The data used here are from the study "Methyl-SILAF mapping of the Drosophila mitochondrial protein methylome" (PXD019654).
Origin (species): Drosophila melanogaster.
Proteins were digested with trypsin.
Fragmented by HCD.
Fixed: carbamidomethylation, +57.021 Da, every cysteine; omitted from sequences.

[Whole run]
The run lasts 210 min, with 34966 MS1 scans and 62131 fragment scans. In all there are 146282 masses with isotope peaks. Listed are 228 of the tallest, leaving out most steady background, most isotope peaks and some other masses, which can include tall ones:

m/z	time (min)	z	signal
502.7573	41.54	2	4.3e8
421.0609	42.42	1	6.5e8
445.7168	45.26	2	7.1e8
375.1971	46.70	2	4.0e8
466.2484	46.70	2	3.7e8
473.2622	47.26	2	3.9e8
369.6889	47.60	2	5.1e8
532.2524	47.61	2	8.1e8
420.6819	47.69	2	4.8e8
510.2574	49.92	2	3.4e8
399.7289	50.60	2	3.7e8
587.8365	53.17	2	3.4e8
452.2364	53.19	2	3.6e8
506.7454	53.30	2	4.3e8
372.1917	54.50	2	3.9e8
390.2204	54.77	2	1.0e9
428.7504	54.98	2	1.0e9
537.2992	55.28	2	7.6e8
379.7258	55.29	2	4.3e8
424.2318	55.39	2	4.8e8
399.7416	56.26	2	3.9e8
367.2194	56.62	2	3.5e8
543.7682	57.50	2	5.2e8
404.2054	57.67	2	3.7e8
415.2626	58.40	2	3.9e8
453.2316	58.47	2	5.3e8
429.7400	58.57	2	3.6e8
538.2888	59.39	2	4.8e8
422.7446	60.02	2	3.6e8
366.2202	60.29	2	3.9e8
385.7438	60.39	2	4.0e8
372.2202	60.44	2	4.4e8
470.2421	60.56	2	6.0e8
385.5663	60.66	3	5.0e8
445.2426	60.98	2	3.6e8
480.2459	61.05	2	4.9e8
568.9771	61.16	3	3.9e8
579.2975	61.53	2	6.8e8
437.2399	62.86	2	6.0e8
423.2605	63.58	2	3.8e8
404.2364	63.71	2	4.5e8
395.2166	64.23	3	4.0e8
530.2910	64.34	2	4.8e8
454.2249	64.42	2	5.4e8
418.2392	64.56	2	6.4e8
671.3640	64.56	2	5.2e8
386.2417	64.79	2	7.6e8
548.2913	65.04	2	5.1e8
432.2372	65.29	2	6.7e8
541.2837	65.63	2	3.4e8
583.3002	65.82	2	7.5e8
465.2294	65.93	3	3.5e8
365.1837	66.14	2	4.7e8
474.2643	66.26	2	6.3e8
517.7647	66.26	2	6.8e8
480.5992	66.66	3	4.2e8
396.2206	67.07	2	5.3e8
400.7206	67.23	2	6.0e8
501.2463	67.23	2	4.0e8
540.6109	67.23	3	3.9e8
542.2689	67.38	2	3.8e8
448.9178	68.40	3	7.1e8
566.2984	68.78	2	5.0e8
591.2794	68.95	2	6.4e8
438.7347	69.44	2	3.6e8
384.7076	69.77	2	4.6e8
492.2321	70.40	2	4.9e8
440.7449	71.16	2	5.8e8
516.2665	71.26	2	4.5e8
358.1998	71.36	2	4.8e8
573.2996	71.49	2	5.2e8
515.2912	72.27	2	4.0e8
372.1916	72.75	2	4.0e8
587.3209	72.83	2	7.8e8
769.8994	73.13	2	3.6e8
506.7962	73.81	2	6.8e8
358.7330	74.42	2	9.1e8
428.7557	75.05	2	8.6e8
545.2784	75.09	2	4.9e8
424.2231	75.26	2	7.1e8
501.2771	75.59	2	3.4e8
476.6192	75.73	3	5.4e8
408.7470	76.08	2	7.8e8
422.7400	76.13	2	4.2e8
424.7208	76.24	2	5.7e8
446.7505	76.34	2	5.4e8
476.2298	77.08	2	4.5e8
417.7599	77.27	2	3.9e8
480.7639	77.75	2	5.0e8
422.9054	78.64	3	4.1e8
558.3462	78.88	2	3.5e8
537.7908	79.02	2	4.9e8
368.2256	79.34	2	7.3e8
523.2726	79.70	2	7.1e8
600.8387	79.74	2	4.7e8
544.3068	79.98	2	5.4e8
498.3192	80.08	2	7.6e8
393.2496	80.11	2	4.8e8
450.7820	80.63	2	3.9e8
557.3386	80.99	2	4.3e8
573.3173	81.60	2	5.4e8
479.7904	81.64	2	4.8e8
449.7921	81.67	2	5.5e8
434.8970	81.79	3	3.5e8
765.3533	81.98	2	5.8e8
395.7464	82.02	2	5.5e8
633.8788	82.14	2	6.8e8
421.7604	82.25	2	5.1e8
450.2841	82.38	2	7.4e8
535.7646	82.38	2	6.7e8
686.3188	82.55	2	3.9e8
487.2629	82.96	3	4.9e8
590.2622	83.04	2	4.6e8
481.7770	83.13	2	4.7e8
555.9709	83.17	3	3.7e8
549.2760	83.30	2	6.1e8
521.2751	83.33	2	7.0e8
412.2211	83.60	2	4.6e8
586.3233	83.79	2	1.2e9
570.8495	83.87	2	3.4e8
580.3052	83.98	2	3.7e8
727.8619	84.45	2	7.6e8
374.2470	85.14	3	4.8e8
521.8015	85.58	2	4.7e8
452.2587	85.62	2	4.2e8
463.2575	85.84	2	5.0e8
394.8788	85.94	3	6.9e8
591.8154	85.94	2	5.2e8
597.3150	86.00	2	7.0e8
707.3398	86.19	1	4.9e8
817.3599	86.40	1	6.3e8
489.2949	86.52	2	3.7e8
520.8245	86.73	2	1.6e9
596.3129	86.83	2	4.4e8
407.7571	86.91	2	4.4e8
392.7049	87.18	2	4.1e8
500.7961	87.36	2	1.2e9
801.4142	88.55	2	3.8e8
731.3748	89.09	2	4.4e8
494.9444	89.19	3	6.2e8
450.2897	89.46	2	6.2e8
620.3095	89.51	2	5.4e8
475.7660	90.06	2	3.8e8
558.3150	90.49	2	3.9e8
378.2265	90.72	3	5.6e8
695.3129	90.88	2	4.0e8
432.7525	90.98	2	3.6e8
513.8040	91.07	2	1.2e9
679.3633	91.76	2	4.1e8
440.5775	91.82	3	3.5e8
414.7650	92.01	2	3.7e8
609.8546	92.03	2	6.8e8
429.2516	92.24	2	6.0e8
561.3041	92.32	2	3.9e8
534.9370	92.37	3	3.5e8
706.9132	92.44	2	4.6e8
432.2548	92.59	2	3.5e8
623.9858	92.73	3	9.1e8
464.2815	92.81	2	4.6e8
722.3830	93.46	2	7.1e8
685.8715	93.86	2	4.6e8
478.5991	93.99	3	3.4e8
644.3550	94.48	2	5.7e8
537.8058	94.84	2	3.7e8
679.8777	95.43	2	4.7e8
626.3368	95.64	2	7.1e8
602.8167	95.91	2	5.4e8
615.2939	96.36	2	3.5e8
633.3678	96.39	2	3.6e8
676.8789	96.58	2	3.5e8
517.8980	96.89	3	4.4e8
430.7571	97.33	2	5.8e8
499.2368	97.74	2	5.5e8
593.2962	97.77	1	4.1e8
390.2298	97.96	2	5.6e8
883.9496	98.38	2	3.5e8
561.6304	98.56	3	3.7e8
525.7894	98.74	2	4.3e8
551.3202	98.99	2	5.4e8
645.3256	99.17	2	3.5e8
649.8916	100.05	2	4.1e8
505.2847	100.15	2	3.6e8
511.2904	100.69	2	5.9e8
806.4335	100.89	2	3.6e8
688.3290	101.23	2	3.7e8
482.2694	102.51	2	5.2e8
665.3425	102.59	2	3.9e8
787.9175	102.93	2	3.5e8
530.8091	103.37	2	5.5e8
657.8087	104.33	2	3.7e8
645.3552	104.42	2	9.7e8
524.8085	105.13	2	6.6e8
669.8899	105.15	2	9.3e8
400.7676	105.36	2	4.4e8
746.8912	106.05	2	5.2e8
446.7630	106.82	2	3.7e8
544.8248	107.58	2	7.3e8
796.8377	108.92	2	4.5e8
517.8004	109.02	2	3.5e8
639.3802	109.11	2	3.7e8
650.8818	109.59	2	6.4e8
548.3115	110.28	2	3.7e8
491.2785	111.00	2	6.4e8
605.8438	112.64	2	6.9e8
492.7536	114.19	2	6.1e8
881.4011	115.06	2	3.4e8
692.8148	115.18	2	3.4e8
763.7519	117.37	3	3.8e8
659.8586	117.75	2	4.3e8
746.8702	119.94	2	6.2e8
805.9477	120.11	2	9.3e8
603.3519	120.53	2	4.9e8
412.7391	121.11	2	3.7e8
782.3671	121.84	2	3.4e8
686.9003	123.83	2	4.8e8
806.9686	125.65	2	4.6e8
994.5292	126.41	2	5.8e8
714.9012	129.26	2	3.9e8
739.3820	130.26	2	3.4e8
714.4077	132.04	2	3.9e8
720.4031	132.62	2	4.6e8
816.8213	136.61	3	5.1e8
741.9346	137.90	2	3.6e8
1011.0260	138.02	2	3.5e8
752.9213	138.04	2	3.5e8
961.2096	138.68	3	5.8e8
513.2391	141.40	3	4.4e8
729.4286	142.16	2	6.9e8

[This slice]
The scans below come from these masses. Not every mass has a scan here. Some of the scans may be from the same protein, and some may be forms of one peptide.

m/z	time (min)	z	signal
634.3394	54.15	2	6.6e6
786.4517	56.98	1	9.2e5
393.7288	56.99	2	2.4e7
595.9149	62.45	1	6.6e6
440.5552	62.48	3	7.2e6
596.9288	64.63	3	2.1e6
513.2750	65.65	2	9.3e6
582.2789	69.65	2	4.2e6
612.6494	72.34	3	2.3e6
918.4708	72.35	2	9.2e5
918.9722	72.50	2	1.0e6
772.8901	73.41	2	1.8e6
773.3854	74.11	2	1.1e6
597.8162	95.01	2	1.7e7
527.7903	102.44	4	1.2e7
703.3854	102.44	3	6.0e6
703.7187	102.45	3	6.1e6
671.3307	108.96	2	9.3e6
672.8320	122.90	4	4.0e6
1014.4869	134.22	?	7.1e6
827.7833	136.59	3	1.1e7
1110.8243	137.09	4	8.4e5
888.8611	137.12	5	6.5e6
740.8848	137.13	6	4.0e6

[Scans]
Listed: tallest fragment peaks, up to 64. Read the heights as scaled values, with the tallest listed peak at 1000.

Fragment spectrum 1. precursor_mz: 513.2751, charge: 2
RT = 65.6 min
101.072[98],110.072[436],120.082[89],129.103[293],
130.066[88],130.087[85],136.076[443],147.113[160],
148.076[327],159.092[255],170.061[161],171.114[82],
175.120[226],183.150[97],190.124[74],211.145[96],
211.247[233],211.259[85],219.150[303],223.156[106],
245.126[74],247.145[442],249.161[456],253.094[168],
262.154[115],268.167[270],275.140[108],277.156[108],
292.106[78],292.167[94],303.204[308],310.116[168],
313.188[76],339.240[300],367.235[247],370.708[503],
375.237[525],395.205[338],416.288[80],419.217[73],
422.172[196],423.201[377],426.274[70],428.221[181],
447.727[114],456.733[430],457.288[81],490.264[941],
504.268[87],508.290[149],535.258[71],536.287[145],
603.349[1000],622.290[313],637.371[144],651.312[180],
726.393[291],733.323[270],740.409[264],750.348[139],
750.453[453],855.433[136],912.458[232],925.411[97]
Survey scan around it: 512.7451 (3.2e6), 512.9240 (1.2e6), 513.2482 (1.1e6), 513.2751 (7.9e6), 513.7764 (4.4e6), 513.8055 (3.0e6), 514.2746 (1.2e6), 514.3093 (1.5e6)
Suggested sequence: LGDHIDISR
Confidence: 99%
Explained peaks:
| m/z | ion |
|---|---|
| 110.072 | imm H |
| 171.114 | b2 |
| 175.120 | y1 |
| 245.126 | y2-NH3 |
| 253.094 | DH internal |
| 262.154 | y2 |
| 310.116 | GDH internal |
| 370.708 | y6++ |
| 375.237 | y3 |
| 395.205 | a4 |
| 419.217 | y7-H2O++ |
| 423.201 | b4 |
| 428.221 | y7++ |
| 447.727 | y8-H2O++ |
| 456.733 | y8++ |
| 490.264 | y4 |
| 504.268 | p-H2O++ |
| 508.290 | a5 |
| 536.287 | b5 |
| 603.349 | y5 |
| 651.312 | b6 |
| 740.409 | y6 |
| 855.433 | y7 |
| 912.458 | y8 |

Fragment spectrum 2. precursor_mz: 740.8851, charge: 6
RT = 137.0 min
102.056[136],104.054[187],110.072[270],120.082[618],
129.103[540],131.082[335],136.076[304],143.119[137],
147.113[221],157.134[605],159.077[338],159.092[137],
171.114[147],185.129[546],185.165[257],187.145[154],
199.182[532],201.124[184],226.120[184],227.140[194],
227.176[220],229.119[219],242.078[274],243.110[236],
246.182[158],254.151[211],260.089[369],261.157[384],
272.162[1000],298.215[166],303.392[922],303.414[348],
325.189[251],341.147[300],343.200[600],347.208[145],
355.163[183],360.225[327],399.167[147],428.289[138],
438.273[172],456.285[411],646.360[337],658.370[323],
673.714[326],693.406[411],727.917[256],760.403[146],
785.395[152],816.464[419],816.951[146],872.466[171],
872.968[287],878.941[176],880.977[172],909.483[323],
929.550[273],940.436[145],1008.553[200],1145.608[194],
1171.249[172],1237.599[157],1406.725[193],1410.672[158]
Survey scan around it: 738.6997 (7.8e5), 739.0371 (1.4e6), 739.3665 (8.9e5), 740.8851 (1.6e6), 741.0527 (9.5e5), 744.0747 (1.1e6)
Suggested sequence: SALALIDGSVPWDMHRPLQESCTLQLLNFHVSEPHVVNK picked at isotope +2
Confidence: 85%
Next best: something else, probability 15%
Explained peaks:
| m/z | ion |
|---|---|
| 102.056 | imm E |
| 104.054 | imm M |
| 110.072 | imm H |
| 120.082 | imm F |
| 129.103 | y1-H2O |
| 131.082 | y2++ |
| 147.113 | y1 |
| 157.134 | AL-CO internal |
| 159.077 | b2 |
| 159.092 | imm W |
| 185.129 | AL internal |
| 199.182 | LI-CO internal |
| 201.124 | ID-CO internal |
| 227.176 | LI internal |
| 229.119 | ID internal |
| 242.078 | DGS-H2O internal |
| 254.151 | b3-H2O |
| 260.089 | DGS internal |
| 261.157 | y2 |
| 272.162 | b3 |
| 298.215 | LAL internal |
| 325.189 | b4-H2O |
| 343.200 | b4 |
| 347.208 | y6++ |
| 360.225 | y3 |
| 399.167 | PWD internal |
| 428.289 | a5 |
| 438.273 | b5-H2O |
| 456.285 | b5 |
| 693.406 | y6 |
| 760.403 | y13++ |
| 816.951 | y14++ |
| 872.466 | y15-NH3++ |
| 872.968 | y15-NH3++ isotope |
| 880.977 | y15++ |
| 909.483 | y8 |
| 1008.553 | y9 |
| 1145.608 | y10 |
| 1171.249 | y29+++ |
| 1406.725 | y12 |

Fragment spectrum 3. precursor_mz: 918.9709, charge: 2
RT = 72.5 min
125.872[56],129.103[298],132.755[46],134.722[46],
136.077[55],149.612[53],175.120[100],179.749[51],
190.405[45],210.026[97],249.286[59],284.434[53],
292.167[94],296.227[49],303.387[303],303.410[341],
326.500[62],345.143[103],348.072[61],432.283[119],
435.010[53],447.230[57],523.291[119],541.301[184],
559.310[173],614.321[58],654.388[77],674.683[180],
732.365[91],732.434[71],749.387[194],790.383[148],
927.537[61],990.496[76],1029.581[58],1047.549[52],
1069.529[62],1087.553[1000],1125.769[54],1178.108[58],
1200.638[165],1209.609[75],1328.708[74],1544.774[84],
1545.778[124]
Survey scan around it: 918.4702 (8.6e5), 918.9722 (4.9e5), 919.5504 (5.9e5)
Suggested sequence: YKSEQLPSISQQTNGR picked at isotope +1
Confidence: 99%
Explained peaks:
| m/z | ion |
|---|---|
| 136.077 | imm Y |
| 175.120 | y1 |
| 292.167 | b2 |
| 345.143 | SEQ internal |
| 447.230 | y4 |
| 732.365 | b6-NH3 |
| 749.387 | b6 |
| 790.383 | y7 |
| 990.496 | y9 |
| 1087.553 | y10 |
| 1200.638 | y11 |
| 1328.708 | y12 |
| 1544.774 | y14 |
| 1545.778 | y14 isotope |

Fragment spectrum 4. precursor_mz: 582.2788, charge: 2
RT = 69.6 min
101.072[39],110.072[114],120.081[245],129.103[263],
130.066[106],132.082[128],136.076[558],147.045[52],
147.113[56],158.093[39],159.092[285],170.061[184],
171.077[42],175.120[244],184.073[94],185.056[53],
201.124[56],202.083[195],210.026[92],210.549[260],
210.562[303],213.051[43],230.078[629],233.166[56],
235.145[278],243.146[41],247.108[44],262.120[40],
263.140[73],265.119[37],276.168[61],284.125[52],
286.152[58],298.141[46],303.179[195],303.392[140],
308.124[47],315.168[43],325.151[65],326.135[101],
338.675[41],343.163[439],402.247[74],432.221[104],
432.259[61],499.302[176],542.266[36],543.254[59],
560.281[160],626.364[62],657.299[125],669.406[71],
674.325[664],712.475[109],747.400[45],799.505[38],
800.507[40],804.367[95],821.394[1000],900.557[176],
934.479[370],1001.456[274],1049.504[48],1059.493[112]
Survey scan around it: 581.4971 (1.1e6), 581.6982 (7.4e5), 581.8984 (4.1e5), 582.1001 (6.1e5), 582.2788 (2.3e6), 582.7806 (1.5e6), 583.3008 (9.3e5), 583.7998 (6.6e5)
Suggested sequence: NDLFNQEQR
Confidence: 99%
Explained peaks:
| m/z | ion |
|---|---|
| 101.072 | imm Q |
| 120.081 | imm F |
| 158.093 | y1-NH3 |
| 175.120 | y1 |
| 202.083 | a2 |
| 213.051 | b2-NH3 |
| 230.078 | b2 |
| 262.120 | FN internal |
| 286.152 | y2-NH3 |
| 303.179 | y2 |
| 315.168 | a3 |
| 325.151 | b3-H2O |
| 326.135 | b3-NH3 |
| 343.163 | b3 |
| 432.221 | y3 |
| 542.266 | y4-H2O |
| 543.254 | y4-NH3 |
| 560.281 | y4 |
| 657.299 | y5-NH3 |
| 674.325 | y5 |
| 804.367 | y6-NH3 |
| 821.394 | y6 |
| 934.479 | y7 |
| 1049.504 | y8 |

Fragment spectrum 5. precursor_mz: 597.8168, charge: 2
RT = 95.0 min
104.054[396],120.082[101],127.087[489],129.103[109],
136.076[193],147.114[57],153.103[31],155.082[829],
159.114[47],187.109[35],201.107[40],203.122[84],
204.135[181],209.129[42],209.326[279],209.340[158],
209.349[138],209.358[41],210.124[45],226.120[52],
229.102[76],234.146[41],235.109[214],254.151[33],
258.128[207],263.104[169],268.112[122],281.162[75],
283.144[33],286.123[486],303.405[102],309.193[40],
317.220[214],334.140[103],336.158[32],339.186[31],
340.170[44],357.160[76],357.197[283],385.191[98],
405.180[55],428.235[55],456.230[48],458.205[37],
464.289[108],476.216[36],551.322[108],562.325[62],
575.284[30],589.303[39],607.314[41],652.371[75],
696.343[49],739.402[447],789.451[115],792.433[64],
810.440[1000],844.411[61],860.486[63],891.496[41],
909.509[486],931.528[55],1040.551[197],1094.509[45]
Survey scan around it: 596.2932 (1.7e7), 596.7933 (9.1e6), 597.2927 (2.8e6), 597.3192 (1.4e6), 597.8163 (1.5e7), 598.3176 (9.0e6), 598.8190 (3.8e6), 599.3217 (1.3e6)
Suggested sequence: GPMVASTSFLGK
Confidence: 99%
Explained peaks:
| m/z | ion |
|---|---|
| 104.054 | imm M |
| 120.082 | imm F |
| 127.087 | a2 |
| 129.103 | y1-H2O |
| 147.114 | y1 |
| 155.082 | b2 |
| 187.109 | y2-NH3 |
| 201.107 | PM-CO internal |
| 204.135 | y2 |
| 229.102 | PM internal |
| 235.109 | SF internal |
| 258.128 | a3 |
| 268.112 | b3-H2O |
| 286.123 | b3 |
| 317.220 | y3 |
| 336.158 | TSF internal |
| 357.197 | a4 |
| 385.191 | b4 |
| 428.235 | a5 |
| 456.230 | b5 |
| 464.289 | y4 |
| 551.322 | y5 |
| 589.303 | p-NH3++ |
| 652.371 | y6 |
| 739.402 | y7 |
| 792.433 | y8-H2O |
| 810.440 | y8 |
| 891.496 | y9-H2O |
| 909.509 | y9 |
| 1040.551 | y10 |

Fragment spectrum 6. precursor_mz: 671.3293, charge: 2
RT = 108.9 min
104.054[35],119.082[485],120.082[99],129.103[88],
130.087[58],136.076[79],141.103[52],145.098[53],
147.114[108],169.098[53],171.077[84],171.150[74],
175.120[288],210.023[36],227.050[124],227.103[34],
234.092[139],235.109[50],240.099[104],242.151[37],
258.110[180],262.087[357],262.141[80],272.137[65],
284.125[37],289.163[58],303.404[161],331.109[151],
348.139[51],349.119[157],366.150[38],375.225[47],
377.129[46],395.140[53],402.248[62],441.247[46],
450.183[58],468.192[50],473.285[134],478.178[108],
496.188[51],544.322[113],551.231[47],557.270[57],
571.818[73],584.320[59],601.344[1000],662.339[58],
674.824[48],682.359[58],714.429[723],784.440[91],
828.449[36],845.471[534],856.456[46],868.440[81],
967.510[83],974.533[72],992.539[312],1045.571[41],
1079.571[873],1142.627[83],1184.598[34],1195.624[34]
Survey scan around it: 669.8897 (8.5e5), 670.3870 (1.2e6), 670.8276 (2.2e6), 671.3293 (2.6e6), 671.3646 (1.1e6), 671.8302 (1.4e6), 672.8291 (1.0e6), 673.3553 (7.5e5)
Suggested sequence: TCSFMLGAALNR picked at isotope +1
Confidence: 99%
Explained peaks:
| m/z | ion |
|---|---|
| 104.054 | imm M |
| 120.082 | imm F |
| 175.120 | y1 |
| 234.092 | a2 |
| 235.109 | SF internal |
| 242.151 | LGA internal |
| 262.087 | b2 |
| 272.137 | y2-NH3 |
| 289.163 | y2 |
| 331.109 | b3-H2O |
| 348.139 | SFM-H2O internal |
| 349.119 | b3 |
| 366.150 | SFM internal |
| 377.129 | CSF-H2O internal |
| 395.140 | CSF internal |
| 402.248 | y3 |
| 468.192 | a4 |
| 473.285 | y4 |
| 478.178 | b4-H2O |
| 496.188 | b4 |
| 544.322 | y5 |
| 584.320 | y6-NH3 |
| 601.344 | y6 |
| 714.429 | y7 |
| 828.449 | y8-NH3 |
| 845.471 | y8 |
| 992.539 | y9 |
| 1079.571 | y10 |

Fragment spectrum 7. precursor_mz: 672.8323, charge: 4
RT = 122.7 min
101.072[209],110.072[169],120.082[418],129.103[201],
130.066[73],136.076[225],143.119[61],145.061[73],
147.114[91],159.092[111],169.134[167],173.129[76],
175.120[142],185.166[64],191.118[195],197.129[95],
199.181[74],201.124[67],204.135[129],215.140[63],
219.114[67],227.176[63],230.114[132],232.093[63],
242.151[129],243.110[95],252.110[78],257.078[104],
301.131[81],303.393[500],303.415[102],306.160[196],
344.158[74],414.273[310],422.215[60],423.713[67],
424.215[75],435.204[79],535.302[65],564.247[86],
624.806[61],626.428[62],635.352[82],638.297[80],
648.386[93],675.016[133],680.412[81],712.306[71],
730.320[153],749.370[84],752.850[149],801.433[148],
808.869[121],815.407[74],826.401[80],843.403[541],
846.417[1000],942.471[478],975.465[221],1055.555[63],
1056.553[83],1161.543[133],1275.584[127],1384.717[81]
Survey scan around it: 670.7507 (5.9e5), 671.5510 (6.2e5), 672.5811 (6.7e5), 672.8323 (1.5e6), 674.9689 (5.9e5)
Suggested sequence: SGSFVHDIVLQTQNWEPGKEEMR picked at isotope +1
Confidence: 99%
Explained peaks:
| m/z | ion |
|---|---|
| 101.072 | imm Q |
| 110.072 | imm H |
| 120.082 | imm F |
| 145.061 | b2 |
| 159.092 | imm W |
| 175.120 | y1 |
| 230.114 | QT internal |
| 232.093 | b3 |
| 242.151 | LQ internal |
| 243.110 | QN internal |
| 301.131 | NW internal |
| 306.160 | y2 |
| 344.158 | TQN internal |
| 423.713 | y7++ |
| 424.215 | y7++ isotope |
| 435.204 | y3 |
| 564.247 | y4 |
| 638.297 | y10++ |
| 712.306 | b7-H2O |
| 730.320 | b7 |
| 749.370 | y6 |
| 752.850 | y12++ |
| 815.407 | a8 |
| 843.403 | b8 |
| 846.417 | y7 |
| 942.471 | b9 |
| 975.465 | y8 |
| 1055.555 | b10 |
| 1056.553 | b10 isotope |
| 1161.543 | y9 |
| 1275.584 | y10 |

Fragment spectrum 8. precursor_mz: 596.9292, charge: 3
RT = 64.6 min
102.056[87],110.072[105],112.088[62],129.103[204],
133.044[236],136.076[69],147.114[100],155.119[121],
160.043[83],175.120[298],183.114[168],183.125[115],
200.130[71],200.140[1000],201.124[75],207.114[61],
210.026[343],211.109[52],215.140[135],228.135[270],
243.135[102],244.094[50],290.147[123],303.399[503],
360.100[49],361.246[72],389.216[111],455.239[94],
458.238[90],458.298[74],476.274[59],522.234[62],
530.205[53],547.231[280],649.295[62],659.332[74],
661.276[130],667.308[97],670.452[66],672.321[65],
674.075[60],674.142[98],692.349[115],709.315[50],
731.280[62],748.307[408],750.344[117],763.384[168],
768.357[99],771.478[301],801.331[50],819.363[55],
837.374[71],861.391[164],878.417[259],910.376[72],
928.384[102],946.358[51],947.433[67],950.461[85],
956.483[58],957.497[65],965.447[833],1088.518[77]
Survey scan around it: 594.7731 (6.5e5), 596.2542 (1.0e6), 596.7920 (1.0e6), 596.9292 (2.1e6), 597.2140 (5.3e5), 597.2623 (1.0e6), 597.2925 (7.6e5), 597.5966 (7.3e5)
Suggested sequence: unknown
A peptide near this m/z would explain some peaks: NLSDASEDTLK/2 at m/z 596.79, with y1 147.114, b2 228.135, y3 361.246, y4 476.274, y6 692.349, y7 763.384, y9 965.447

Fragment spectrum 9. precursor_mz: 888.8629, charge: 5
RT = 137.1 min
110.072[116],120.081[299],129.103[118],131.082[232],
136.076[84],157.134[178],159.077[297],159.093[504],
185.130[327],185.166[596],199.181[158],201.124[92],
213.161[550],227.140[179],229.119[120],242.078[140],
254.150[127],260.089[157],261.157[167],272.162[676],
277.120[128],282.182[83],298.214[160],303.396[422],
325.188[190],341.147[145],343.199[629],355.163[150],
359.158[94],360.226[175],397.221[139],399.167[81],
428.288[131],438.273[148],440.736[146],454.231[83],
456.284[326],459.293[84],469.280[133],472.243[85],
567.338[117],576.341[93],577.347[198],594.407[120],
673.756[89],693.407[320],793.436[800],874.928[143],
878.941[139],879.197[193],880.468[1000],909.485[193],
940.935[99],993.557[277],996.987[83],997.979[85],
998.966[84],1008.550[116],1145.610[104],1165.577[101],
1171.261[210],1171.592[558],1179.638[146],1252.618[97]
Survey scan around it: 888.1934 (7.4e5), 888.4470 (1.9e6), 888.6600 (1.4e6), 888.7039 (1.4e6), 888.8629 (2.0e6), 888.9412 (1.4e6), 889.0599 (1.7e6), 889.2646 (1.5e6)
Suggested sequence: SALALIDGSVPWDMHRPLQESCTLQLLNFHVSEPHVVNK picked at isotope +2
Confidence: 85%
Next best: something else, probability 15%
Explained peaks:
| m/z | ion |
|---|---|
| 110.072 | imm H |
| 120.081 | imm F |
| 129.103 | y1-H2O |
| 131.082 | y2++ |
| 159.077 | b2 |
| 159.093 | imm W |
| 242.078 | DGS-H2O internal |
| 254.150 | b3-H2O |
| 260.089 | DGS internal |
| 261.157 | y2 |
| 272.162 | b3 |
| 298.214 | LAL internal |
| 325.188 | b4-H2O |
| 343.199 | b4 |
| 359.158 | DGSV internal |
| 360.226 | y3 |
| 399.167 | PWD internal |
| 428.288 | a5 |
| 438.273 | b5-H2O |
| 456.284 | b5 |
| 459.293 | y4 |
| 469.280 | QLLN internal |
| 693.407 | y6 |
| 909.485 | y8 |
| 1008.550 | y9 |
| 1145.610 | y10 |
| 1171.261 | y29+++ |
| 1171.592 | y29+++ isotope |

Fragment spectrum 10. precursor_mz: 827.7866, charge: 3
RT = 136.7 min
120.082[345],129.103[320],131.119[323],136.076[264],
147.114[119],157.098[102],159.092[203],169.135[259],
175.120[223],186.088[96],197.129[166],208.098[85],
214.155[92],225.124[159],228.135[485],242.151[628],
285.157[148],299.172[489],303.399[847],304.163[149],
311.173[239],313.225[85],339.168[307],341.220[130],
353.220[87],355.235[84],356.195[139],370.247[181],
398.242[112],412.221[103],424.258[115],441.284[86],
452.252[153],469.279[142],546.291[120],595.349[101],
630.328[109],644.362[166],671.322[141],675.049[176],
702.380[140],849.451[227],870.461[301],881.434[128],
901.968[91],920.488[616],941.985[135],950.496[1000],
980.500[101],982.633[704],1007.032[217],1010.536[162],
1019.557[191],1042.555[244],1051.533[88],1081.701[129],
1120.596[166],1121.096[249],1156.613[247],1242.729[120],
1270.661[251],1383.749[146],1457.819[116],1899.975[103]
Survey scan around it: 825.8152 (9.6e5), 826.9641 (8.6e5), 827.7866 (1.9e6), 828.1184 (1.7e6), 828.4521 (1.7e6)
Suggested sequence: IQGVALPSGFQLNHVAFGVLEER
Confidence: 99%
Explained peaks:
| m/z | ion |
|---|---|
| 120.082 | imm F |
| 129.103 | GV-CO internal |
| 157.098 | GV internal |
| 175.120 | y1 |
| 186.088 | QG internal |
| 214.155 | a2 |
| 225.124 | b2-NH3 |
| 228.135 | LN internal |
| 242.151 | b2 |
| 285.157 | QGV internal |
| 299.172 | b3 |
| 304.163 | y2 |
| 341.220 | GVAL internal |
| 356.195 | QLN internal |
| 370.247 | a4 |
| 398.242 | b4 |
| 441.284 | a5 |
| 452.252 | b5-NH3 |
| 469.279 | b5 |
| 546.291 | y4 |
| 630.328 | PSGFQL internal |
| 702.380 | y6 |
| 849.451 | y7 |
| 901.968 | y16++ |
| 920.488 | y8 |
| 941.985 | y17-NH3++ |
| 950.496 | y17++ |
| 1007.032 | y18++ |
| 1019.557 | y9 |
| 1042.555 | y19++ |
| 1120.596 | y21++ |
| 1121.096 | y21++ isotope |
| 1156.613 | y10 |
| 1270.661 | y11 |
| 1383.749 | y12 |
| 1899.975 | y17 |

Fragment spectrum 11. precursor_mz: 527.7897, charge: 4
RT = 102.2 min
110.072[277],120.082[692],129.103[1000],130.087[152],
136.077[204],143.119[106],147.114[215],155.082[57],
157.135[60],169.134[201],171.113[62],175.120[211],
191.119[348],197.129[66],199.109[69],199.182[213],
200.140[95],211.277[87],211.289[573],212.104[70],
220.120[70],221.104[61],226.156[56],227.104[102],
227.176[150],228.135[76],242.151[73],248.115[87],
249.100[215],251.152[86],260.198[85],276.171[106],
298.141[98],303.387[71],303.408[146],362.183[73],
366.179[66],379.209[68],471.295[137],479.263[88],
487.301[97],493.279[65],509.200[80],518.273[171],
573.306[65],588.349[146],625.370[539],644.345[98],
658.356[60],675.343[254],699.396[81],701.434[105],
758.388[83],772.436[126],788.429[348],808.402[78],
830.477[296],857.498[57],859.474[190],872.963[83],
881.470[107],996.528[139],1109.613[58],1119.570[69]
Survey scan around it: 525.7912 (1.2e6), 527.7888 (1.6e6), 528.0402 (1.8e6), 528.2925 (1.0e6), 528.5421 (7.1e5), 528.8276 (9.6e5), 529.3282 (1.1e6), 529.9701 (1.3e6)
Suggested sequence: AFKPEANLQLHSFPGPNIK
Confidence: 99%
Explained peaks:
| m/z | ion |
|---|---|
| 110.072 | imm H |
| 120.082 | imm F |
| 129.103 | y1-H2O |
| 130.087 | y1-NH3 |
| 147.114 | y1 |
| 191.119 | a2 |
| 260.198 | y2 |
| 298.141 | PEA internal |
| 366.179 | PGPN internal |
| 379.209 | QLH internal |
| 471.295 | y4 |
| 479.263 | PGPNI internal |
| 573.306 | b5 |
| 625.370 | y6 |
| 644.345 | b6 |
| 758.388 | b7 |
| 772.436 | y7 |
| 859.474 | y8 |
| 872.963 | y16-NH3++ |
| 881.470 | y16++ |
| 996.528 | y9 |
| 1109.613 | y10 |

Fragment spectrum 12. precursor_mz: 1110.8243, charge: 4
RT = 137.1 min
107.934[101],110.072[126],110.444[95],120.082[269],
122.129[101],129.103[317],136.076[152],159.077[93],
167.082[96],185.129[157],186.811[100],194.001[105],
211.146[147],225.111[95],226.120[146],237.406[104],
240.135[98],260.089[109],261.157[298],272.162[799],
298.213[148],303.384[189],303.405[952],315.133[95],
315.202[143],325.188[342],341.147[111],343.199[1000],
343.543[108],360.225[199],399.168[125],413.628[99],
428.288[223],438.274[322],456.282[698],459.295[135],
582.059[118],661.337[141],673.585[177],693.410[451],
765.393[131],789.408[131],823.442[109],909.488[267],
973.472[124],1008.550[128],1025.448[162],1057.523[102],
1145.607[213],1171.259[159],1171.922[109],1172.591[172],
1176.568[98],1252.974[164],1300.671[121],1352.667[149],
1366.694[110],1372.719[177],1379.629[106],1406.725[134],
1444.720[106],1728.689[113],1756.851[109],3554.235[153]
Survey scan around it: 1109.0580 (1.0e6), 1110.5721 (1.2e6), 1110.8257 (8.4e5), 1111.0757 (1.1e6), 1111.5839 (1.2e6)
Suggested sequence: SALALIDGSVPWDMHRPLQESCTLQLLNFHVSEPHVVNK picked at isotope +2
Confidence: 80%
Next best: something else, probability 20%
Explained peaks:
| m/z | ion |
|---|---|
| 110.072 | imm H |
| 120.082 | imm F |
| 129.103 | y1-H2O |
| 159.077 | b2 |
| 185.129 | AL internal |
| 211.146 | PL internal |
| 260.089 | DGS internal |
| 261.157 | y2 |
| 272.162 | b3 |
| 298.213 | LAL internal |
| 315.202 | a4 |
| 325.188 | b4-H2O |
| 343.199 | b4 |
| 360.225 | y3 |
| 399.168 | PWD internal |
| 428.288 | a5 |
| 438.274 | b5-H2O |
| 456.282 | b5 |
| 459.295 | y4 |
| 693.410 | y6 |
| 909.488 | y8 |
| 1008.550 | y9 |
| 1145.607 | y10 |
| 1171.259 | y29+++ |
| 1406.725 | y12 |

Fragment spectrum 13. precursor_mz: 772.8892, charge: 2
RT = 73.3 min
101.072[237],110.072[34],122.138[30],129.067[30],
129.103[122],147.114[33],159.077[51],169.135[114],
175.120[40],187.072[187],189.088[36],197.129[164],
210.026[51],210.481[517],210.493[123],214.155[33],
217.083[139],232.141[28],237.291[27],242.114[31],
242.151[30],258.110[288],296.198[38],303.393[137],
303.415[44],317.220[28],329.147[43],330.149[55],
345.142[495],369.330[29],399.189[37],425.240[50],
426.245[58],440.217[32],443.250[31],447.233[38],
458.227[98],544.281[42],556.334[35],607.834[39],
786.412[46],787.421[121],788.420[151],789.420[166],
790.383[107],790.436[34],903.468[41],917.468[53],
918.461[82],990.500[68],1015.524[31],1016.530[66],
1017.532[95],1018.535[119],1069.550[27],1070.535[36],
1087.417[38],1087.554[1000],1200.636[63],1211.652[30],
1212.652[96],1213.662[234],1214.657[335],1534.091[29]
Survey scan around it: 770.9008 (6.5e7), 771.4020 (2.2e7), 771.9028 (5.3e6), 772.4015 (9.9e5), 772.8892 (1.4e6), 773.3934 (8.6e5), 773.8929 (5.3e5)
Suggested sequence: SEQLPSISQQTNGR
Confidence: 99%
Explained peaks:
| m/z | ion |
|---|---|
| 101.072 | imm Q |
| 175.120 | y1 |
| 189.088 | a2 |
| 217.083 | b2 |
| 232.141 | y2 |
| 345.142 | b3 |
| 440.217 | b4-H2O |
| 447.233 | y4 |
| 458.227 | b4 |
| 544.281 | y10++ |
| 790.383 | y7 |
| 903.468 | y8 |
| 990.500 | y9 |
| 1069.550 | y10-H2O |
| 1070.535 | y10-NH3 |
| 1087.554 | y10 |
| 1200.636 | y11 |

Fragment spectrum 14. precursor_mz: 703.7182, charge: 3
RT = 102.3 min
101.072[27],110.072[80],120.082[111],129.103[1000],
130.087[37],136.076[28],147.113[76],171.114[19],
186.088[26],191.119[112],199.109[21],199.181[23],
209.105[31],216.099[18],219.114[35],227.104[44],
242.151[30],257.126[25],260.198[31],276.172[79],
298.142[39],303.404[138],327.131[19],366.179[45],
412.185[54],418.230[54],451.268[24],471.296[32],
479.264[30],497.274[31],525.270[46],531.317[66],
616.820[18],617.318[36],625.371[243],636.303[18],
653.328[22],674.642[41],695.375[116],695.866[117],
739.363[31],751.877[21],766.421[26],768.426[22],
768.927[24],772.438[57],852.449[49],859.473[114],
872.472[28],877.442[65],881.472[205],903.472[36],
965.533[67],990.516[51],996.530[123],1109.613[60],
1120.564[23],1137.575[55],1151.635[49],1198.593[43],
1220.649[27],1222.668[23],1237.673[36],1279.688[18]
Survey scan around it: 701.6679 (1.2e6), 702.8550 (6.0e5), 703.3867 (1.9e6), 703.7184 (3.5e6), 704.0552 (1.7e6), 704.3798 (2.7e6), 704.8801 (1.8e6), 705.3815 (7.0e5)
Suggested sequence: AFKPEANLQLHSFPGPNIK picked at isotope +1
Confidence: 99%
Explained peaks:
| m/z | ion |
|---|---|
| 101.072 | imm Q |
| 110.072 | imm H |
| 120.082 | imm F |
| 129.103 | y1-H2O |
| 130.087 | y1-NH3 |
| 147.113 | y1 |
| 191.119 | a2 |
| 219.114 | b2 |
| 260.198 | y2 |
| 298.142 | PEA internal |
| 366.179 | PGPN internal |
| 412.185 | PEAN internal |
| 471.296 | y4 |
| 479.264 | PGPNI internal |
| 525.270 | PEANL internal |
| 625.371 | y6 |
| 653.328 | PEANLQ internal |
| 768.426 | y14++ |
| 768.927 | y14++ isotope |
| 772.438 | y7 |
| 859.473 | y8 |
| 872.472 | y16-H2O++ |
| 881.472 | y16++ |
| 996.530 | y9 |
| 1109.613 | y10 |
| 1220.649 | y11-NH3 |
| 1237.673 | y11 |

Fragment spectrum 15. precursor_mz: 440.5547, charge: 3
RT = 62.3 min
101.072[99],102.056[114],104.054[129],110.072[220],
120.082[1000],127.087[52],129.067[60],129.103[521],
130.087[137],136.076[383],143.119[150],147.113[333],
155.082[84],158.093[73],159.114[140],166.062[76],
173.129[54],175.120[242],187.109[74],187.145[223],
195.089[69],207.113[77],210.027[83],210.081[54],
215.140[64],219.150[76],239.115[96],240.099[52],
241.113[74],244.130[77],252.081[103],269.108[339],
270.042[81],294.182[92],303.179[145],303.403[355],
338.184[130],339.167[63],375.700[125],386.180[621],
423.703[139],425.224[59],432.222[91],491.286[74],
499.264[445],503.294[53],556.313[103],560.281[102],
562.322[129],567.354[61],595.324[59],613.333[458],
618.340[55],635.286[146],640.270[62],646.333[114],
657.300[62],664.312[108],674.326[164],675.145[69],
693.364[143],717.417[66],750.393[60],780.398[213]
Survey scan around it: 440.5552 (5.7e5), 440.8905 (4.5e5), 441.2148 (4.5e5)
Against scan 4, the neutral mass is about 156.10 Da heavier. Shared peaks include that scan's y1, y2, y3, y4 and y5. Shifted by that mass: scan 4's b2 to 386.180 (b3 here), b3 to 499.264 (b4 here).
Suggested sequence: RNDLFNQEQR
Confidence: 99%
Explained peaks:
| m/z | ion |
|---|---|
| 101.072 | imm Q |
| 102.056 | imm E |
| 120.082 | imm F |
| 158.093 | y1-NH3 |
| 175.120 | y1 |
| 303.179 | y2 |
| 386.180 | b3 |
| 432.222 | y3 |
| 499.264 | b4 |
| 560.281 | y4 |
| 618.340 | a5 |
| 646.333 | b5 |
| 657.300 | y5-NH3 |
| 674.326 | y5 |

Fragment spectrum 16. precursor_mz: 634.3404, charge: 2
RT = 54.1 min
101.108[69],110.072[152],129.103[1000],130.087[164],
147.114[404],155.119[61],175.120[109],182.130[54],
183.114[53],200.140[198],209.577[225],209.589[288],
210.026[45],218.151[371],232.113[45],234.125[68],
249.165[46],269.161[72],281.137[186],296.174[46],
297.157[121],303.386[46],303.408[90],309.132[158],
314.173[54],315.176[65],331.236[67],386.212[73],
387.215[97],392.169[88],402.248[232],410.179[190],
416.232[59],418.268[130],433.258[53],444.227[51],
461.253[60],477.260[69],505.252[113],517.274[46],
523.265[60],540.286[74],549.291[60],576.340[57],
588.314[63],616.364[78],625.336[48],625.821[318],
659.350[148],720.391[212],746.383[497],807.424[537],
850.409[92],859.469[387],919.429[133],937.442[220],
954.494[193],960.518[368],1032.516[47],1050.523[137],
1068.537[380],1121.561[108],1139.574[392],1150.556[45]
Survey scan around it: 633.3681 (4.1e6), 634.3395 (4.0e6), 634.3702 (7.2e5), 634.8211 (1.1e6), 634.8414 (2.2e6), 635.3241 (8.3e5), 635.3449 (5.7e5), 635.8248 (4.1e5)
Suggested sequence: KANFSGSSASLAK
Confidence: 99%
Explained peaks:
| m/z | ion |
|---|---|
| 101.108 | a1 |
| 129.103 | y1-H2O |
| 130.087 | y1-NH3 |
| 147.114 | y1 |
| 182.130 | b2-H2O |
| 183.114 | b2-NH3 |
| 200.140 | b2 |
| 218.151 | y2 |
| 296.174 | b3-H2O |
| 297.157 | b3-NH3 |
| 331.236 | y3 |
| 418.268 | y4 |
| 433.258 | a4 |
| 444.227 | b4-NH3 |
| 461.253 | b4 |
| 576.340 | y6 |
| 625.336 | p-H2O++ |
| 625.821 | p-NH3++ |
| 720.391 | y8 |
| 807.424 | y9 |
| 850.409 | b9 |
| 919.429 | b10-H2O |
| 937.442 | b10 |
| 954.494 | y10 |
| 1032.516 | b11-H2O |
| 1050.523 | b11 |
| 1068.537 | y11 |
| 1121.561 | b12 |
| 1139.574 | y12 |

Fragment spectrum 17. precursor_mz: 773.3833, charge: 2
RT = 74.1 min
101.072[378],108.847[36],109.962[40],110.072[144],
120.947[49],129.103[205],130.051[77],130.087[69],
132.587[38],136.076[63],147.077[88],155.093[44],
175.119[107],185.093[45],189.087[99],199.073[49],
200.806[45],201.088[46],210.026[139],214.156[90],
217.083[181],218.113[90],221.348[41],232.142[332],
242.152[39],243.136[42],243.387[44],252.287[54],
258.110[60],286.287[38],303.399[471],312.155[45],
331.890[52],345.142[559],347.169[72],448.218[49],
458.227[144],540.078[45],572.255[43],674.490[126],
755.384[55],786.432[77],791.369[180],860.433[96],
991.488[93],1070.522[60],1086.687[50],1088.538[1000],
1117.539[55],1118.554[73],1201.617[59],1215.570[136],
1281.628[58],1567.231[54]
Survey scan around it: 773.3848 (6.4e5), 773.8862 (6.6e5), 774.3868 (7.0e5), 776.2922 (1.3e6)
Compared with scan 13, the neutral mass is about 0.99 Da heavier. Recurring here: that scan's b2, b3, b4, y1 and y2. Moved by the same mass: that scan's y4 to 448.218, y7 to 791.369, y9 to 991.488, y10 to 1088.538, y11 to 1201.617.
Suggested sequence: SEQLPSISQQTN[Deamidated]GR
Confidence: 99%
Explained peaks:
| m/z | ion |
|---|---|
| 101.072 | imm Q |
| 175.119 | y1 |
| 185.093 | PS internal |
| 189.087 | a2 |
| 199.073 | b2-H2O |
| 214.156 | QL-CO internal |
| 217.083 | b2 |
| 232.142 | y2 |
| 242.152 | QL internal |
| 258.110 | EQ internal |
| 345.142 | b3 |
| 347.169 | y3 |
| 448.218 | y4 |
| 458.227 | b4 |
| 791.369 | y7 |
| 991.488 | y9 |
| 1070.522 | y10-H2O |
| 1088.538 | y10 |
| 1201.617 | y11 |

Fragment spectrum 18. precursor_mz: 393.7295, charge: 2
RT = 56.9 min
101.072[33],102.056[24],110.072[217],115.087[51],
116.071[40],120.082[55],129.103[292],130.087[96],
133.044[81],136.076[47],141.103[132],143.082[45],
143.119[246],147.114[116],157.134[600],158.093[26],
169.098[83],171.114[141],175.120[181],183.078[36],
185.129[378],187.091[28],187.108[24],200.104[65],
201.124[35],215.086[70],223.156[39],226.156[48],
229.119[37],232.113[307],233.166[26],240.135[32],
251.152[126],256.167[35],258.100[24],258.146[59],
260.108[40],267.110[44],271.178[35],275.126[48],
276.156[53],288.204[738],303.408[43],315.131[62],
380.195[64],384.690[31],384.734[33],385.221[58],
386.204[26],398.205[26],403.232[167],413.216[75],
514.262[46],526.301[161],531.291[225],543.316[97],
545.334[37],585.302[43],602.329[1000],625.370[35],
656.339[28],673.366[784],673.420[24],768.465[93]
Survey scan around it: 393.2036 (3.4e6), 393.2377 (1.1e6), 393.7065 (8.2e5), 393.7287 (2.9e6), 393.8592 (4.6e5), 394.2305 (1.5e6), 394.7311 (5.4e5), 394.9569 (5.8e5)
Suggested sequence: LAAQDLR
Confidence: 99%
Explained peaks:
| m/z | ion |
|---|---|
| 101.072 | imm Q |
| 115.087 | AA-CO internal |
| 143.082 | AA internal |
| 157.134 | a2 |
| 158.093 | y1-NH3 |
| 175.120 | y1 |
| 185.129 | b2 |
| 200.104 | AQ internal |
| 201.124 | DL-CO internal |
| 229.119 | DL internal |
| 256.167 | b3 |
| 271.178 | y2-NH3 |
| 288.204 | y2 |
| 315.131 | AQD internal |
| 385.221 | y3-H2O |
| 386.204 | y3-NH3 |
| 403.232 | y3 |
| 514.262 | y4-NH3 |
| 531.291 | y4 |
| 585.302 | y5-NH3 |
| 602.329 | y5 |
| 656.339 | y6-NH3 |
| 673.366 | y6 |

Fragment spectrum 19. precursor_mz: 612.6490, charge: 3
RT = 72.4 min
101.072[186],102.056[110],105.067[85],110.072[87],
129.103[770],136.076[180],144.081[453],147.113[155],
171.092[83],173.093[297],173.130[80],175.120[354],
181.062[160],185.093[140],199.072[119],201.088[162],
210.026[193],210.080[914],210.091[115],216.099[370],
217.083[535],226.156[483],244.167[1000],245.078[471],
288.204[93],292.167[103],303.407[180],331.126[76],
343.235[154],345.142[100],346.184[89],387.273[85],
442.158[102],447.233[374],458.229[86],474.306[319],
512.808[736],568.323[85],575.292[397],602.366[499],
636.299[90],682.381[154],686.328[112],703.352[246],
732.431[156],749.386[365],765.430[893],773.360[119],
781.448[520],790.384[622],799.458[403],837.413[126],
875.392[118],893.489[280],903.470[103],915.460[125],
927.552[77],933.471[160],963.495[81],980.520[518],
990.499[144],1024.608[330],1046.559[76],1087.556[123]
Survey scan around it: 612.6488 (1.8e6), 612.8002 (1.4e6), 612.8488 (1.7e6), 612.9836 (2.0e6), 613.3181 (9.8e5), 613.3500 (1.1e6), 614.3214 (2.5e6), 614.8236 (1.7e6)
Against scan 13, this peptide measures about 291.16 Da heavier. Recurring here: scan 13's y1, y4, y7, y8, y9 and y10. Shifted by that mass: scan 13's b3 to 636.299 (b5 here), b4 to 749.386 (b6 here).
Suggested sequence: YKSEQLPSISQQTNGR
Confidence: 99%
Explained peaks:
| m/z | ion |
|---|---|
| 101.072 | imm Q |
| 102.056 | imm E |
| 136.076 | imm Y |
| 175.120 | y1 |
| 292.167 | b2 |
| 345.142 | SEQ internal |
| 346.184 | y3 |
| 447.233 | y4 |
| 458.229 | b8-H2O++ |
| 575.292 | y5 |
| 636.299 | b5 |
| 686.328 | y6-NH3 |
| 703.352 | y6 |
| 749.386 | b6 |
| 773.360 | y7-NH3 |
| 790.384 | y7 |
| 903.470 | y8 |
| 915.460 | b8-H2O |
| 933.471 | b8 |
| 990.499 | y9 |
| 1046.559 | b9 |
| 1087.556 | y10 |
Probable second peptide in the scan: AEPKDIVEVPK/2 at m/z 612.85, with y1 147.113, b2 201.088, y2 244.167, y3 343.235, y7 799.458, y8 927.552, y9 1024.608

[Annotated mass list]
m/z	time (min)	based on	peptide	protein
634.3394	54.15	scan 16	KANFSGSSASLAK	mRpL39
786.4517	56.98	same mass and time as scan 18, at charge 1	LAAQDLR	mRpL39
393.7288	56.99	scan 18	LAAQDLR	mRpL39
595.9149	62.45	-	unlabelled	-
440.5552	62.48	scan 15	RNDLFNQEQR	mRpL39
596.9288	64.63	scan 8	unlabelled	-
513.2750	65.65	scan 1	LGDHIDISR	mRpL39
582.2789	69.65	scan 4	NDLFNQEQR	mRpL39
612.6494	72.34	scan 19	YKSEQLPSISQQTNGR	mRpL39
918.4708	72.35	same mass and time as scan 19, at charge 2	YKSEQLPSISQQTNGR	mRpL39
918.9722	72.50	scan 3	YKSEQLPSISQQTNGR picked at isotope +1	mRpL39
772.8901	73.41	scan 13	SEQLPSISQQTNGR	mRpL39
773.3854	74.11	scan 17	SEQLPSISQQTN[Deamidated]GR	mRpL39
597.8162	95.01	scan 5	GPMVASTSFLGK	mRpL39
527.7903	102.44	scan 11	AFKPEANLQLHSFPGPNIK	mRpL39
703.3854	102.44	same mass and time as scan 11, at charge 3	AFKPEANLQLHSFPGPNIK	mRpL39
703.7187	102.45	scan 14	AFKPEANLQLHSFPGPNIK picked at isotope +1	mRpL39
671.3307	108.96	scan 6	TCSFMLGAALNR picked at isotope +1	mRpL39
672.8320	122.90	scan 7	SGSFVHDIVLQTQNWEPGKEEMR picked at isotope +1	mRpL39
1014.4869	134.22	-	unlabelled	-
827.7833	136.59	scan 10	IQGVALPSGFQLNHVAFGVLEER	mRpL39
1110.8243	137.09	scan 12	SALALIDGSVPWDMHRPLQESCTLQLLNFHVSEPHVVNK picked at isotope +2 (uncertain)	mRpL39, if the peptide is right
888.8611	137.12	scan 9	SALALIDGSVPWDMHRPLQESCTLQLLNFHVSEPHVVNK picked at isotope +2	mRpL39
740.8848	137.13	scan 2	SALALIDGSVPWDMHRPLQESCTLQLLNFHVSEPHVVNK picked at isotope +2	mRpL39

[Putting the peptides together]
- Scans 1, 2, 3, 4, 5, 6, 7, 9, 10, 11, 13, 14, 15, 16, 17, 18 and 19: 13 peptides of Large ribosomal subunit protein mL39 (mRpL39, Q9VUJ0). These scans cover residues 24-46, 95-133, 138-191, 200-206, 226-241, 247-267 and 288-310 of its 333 residues. Scan 12 may belong here too.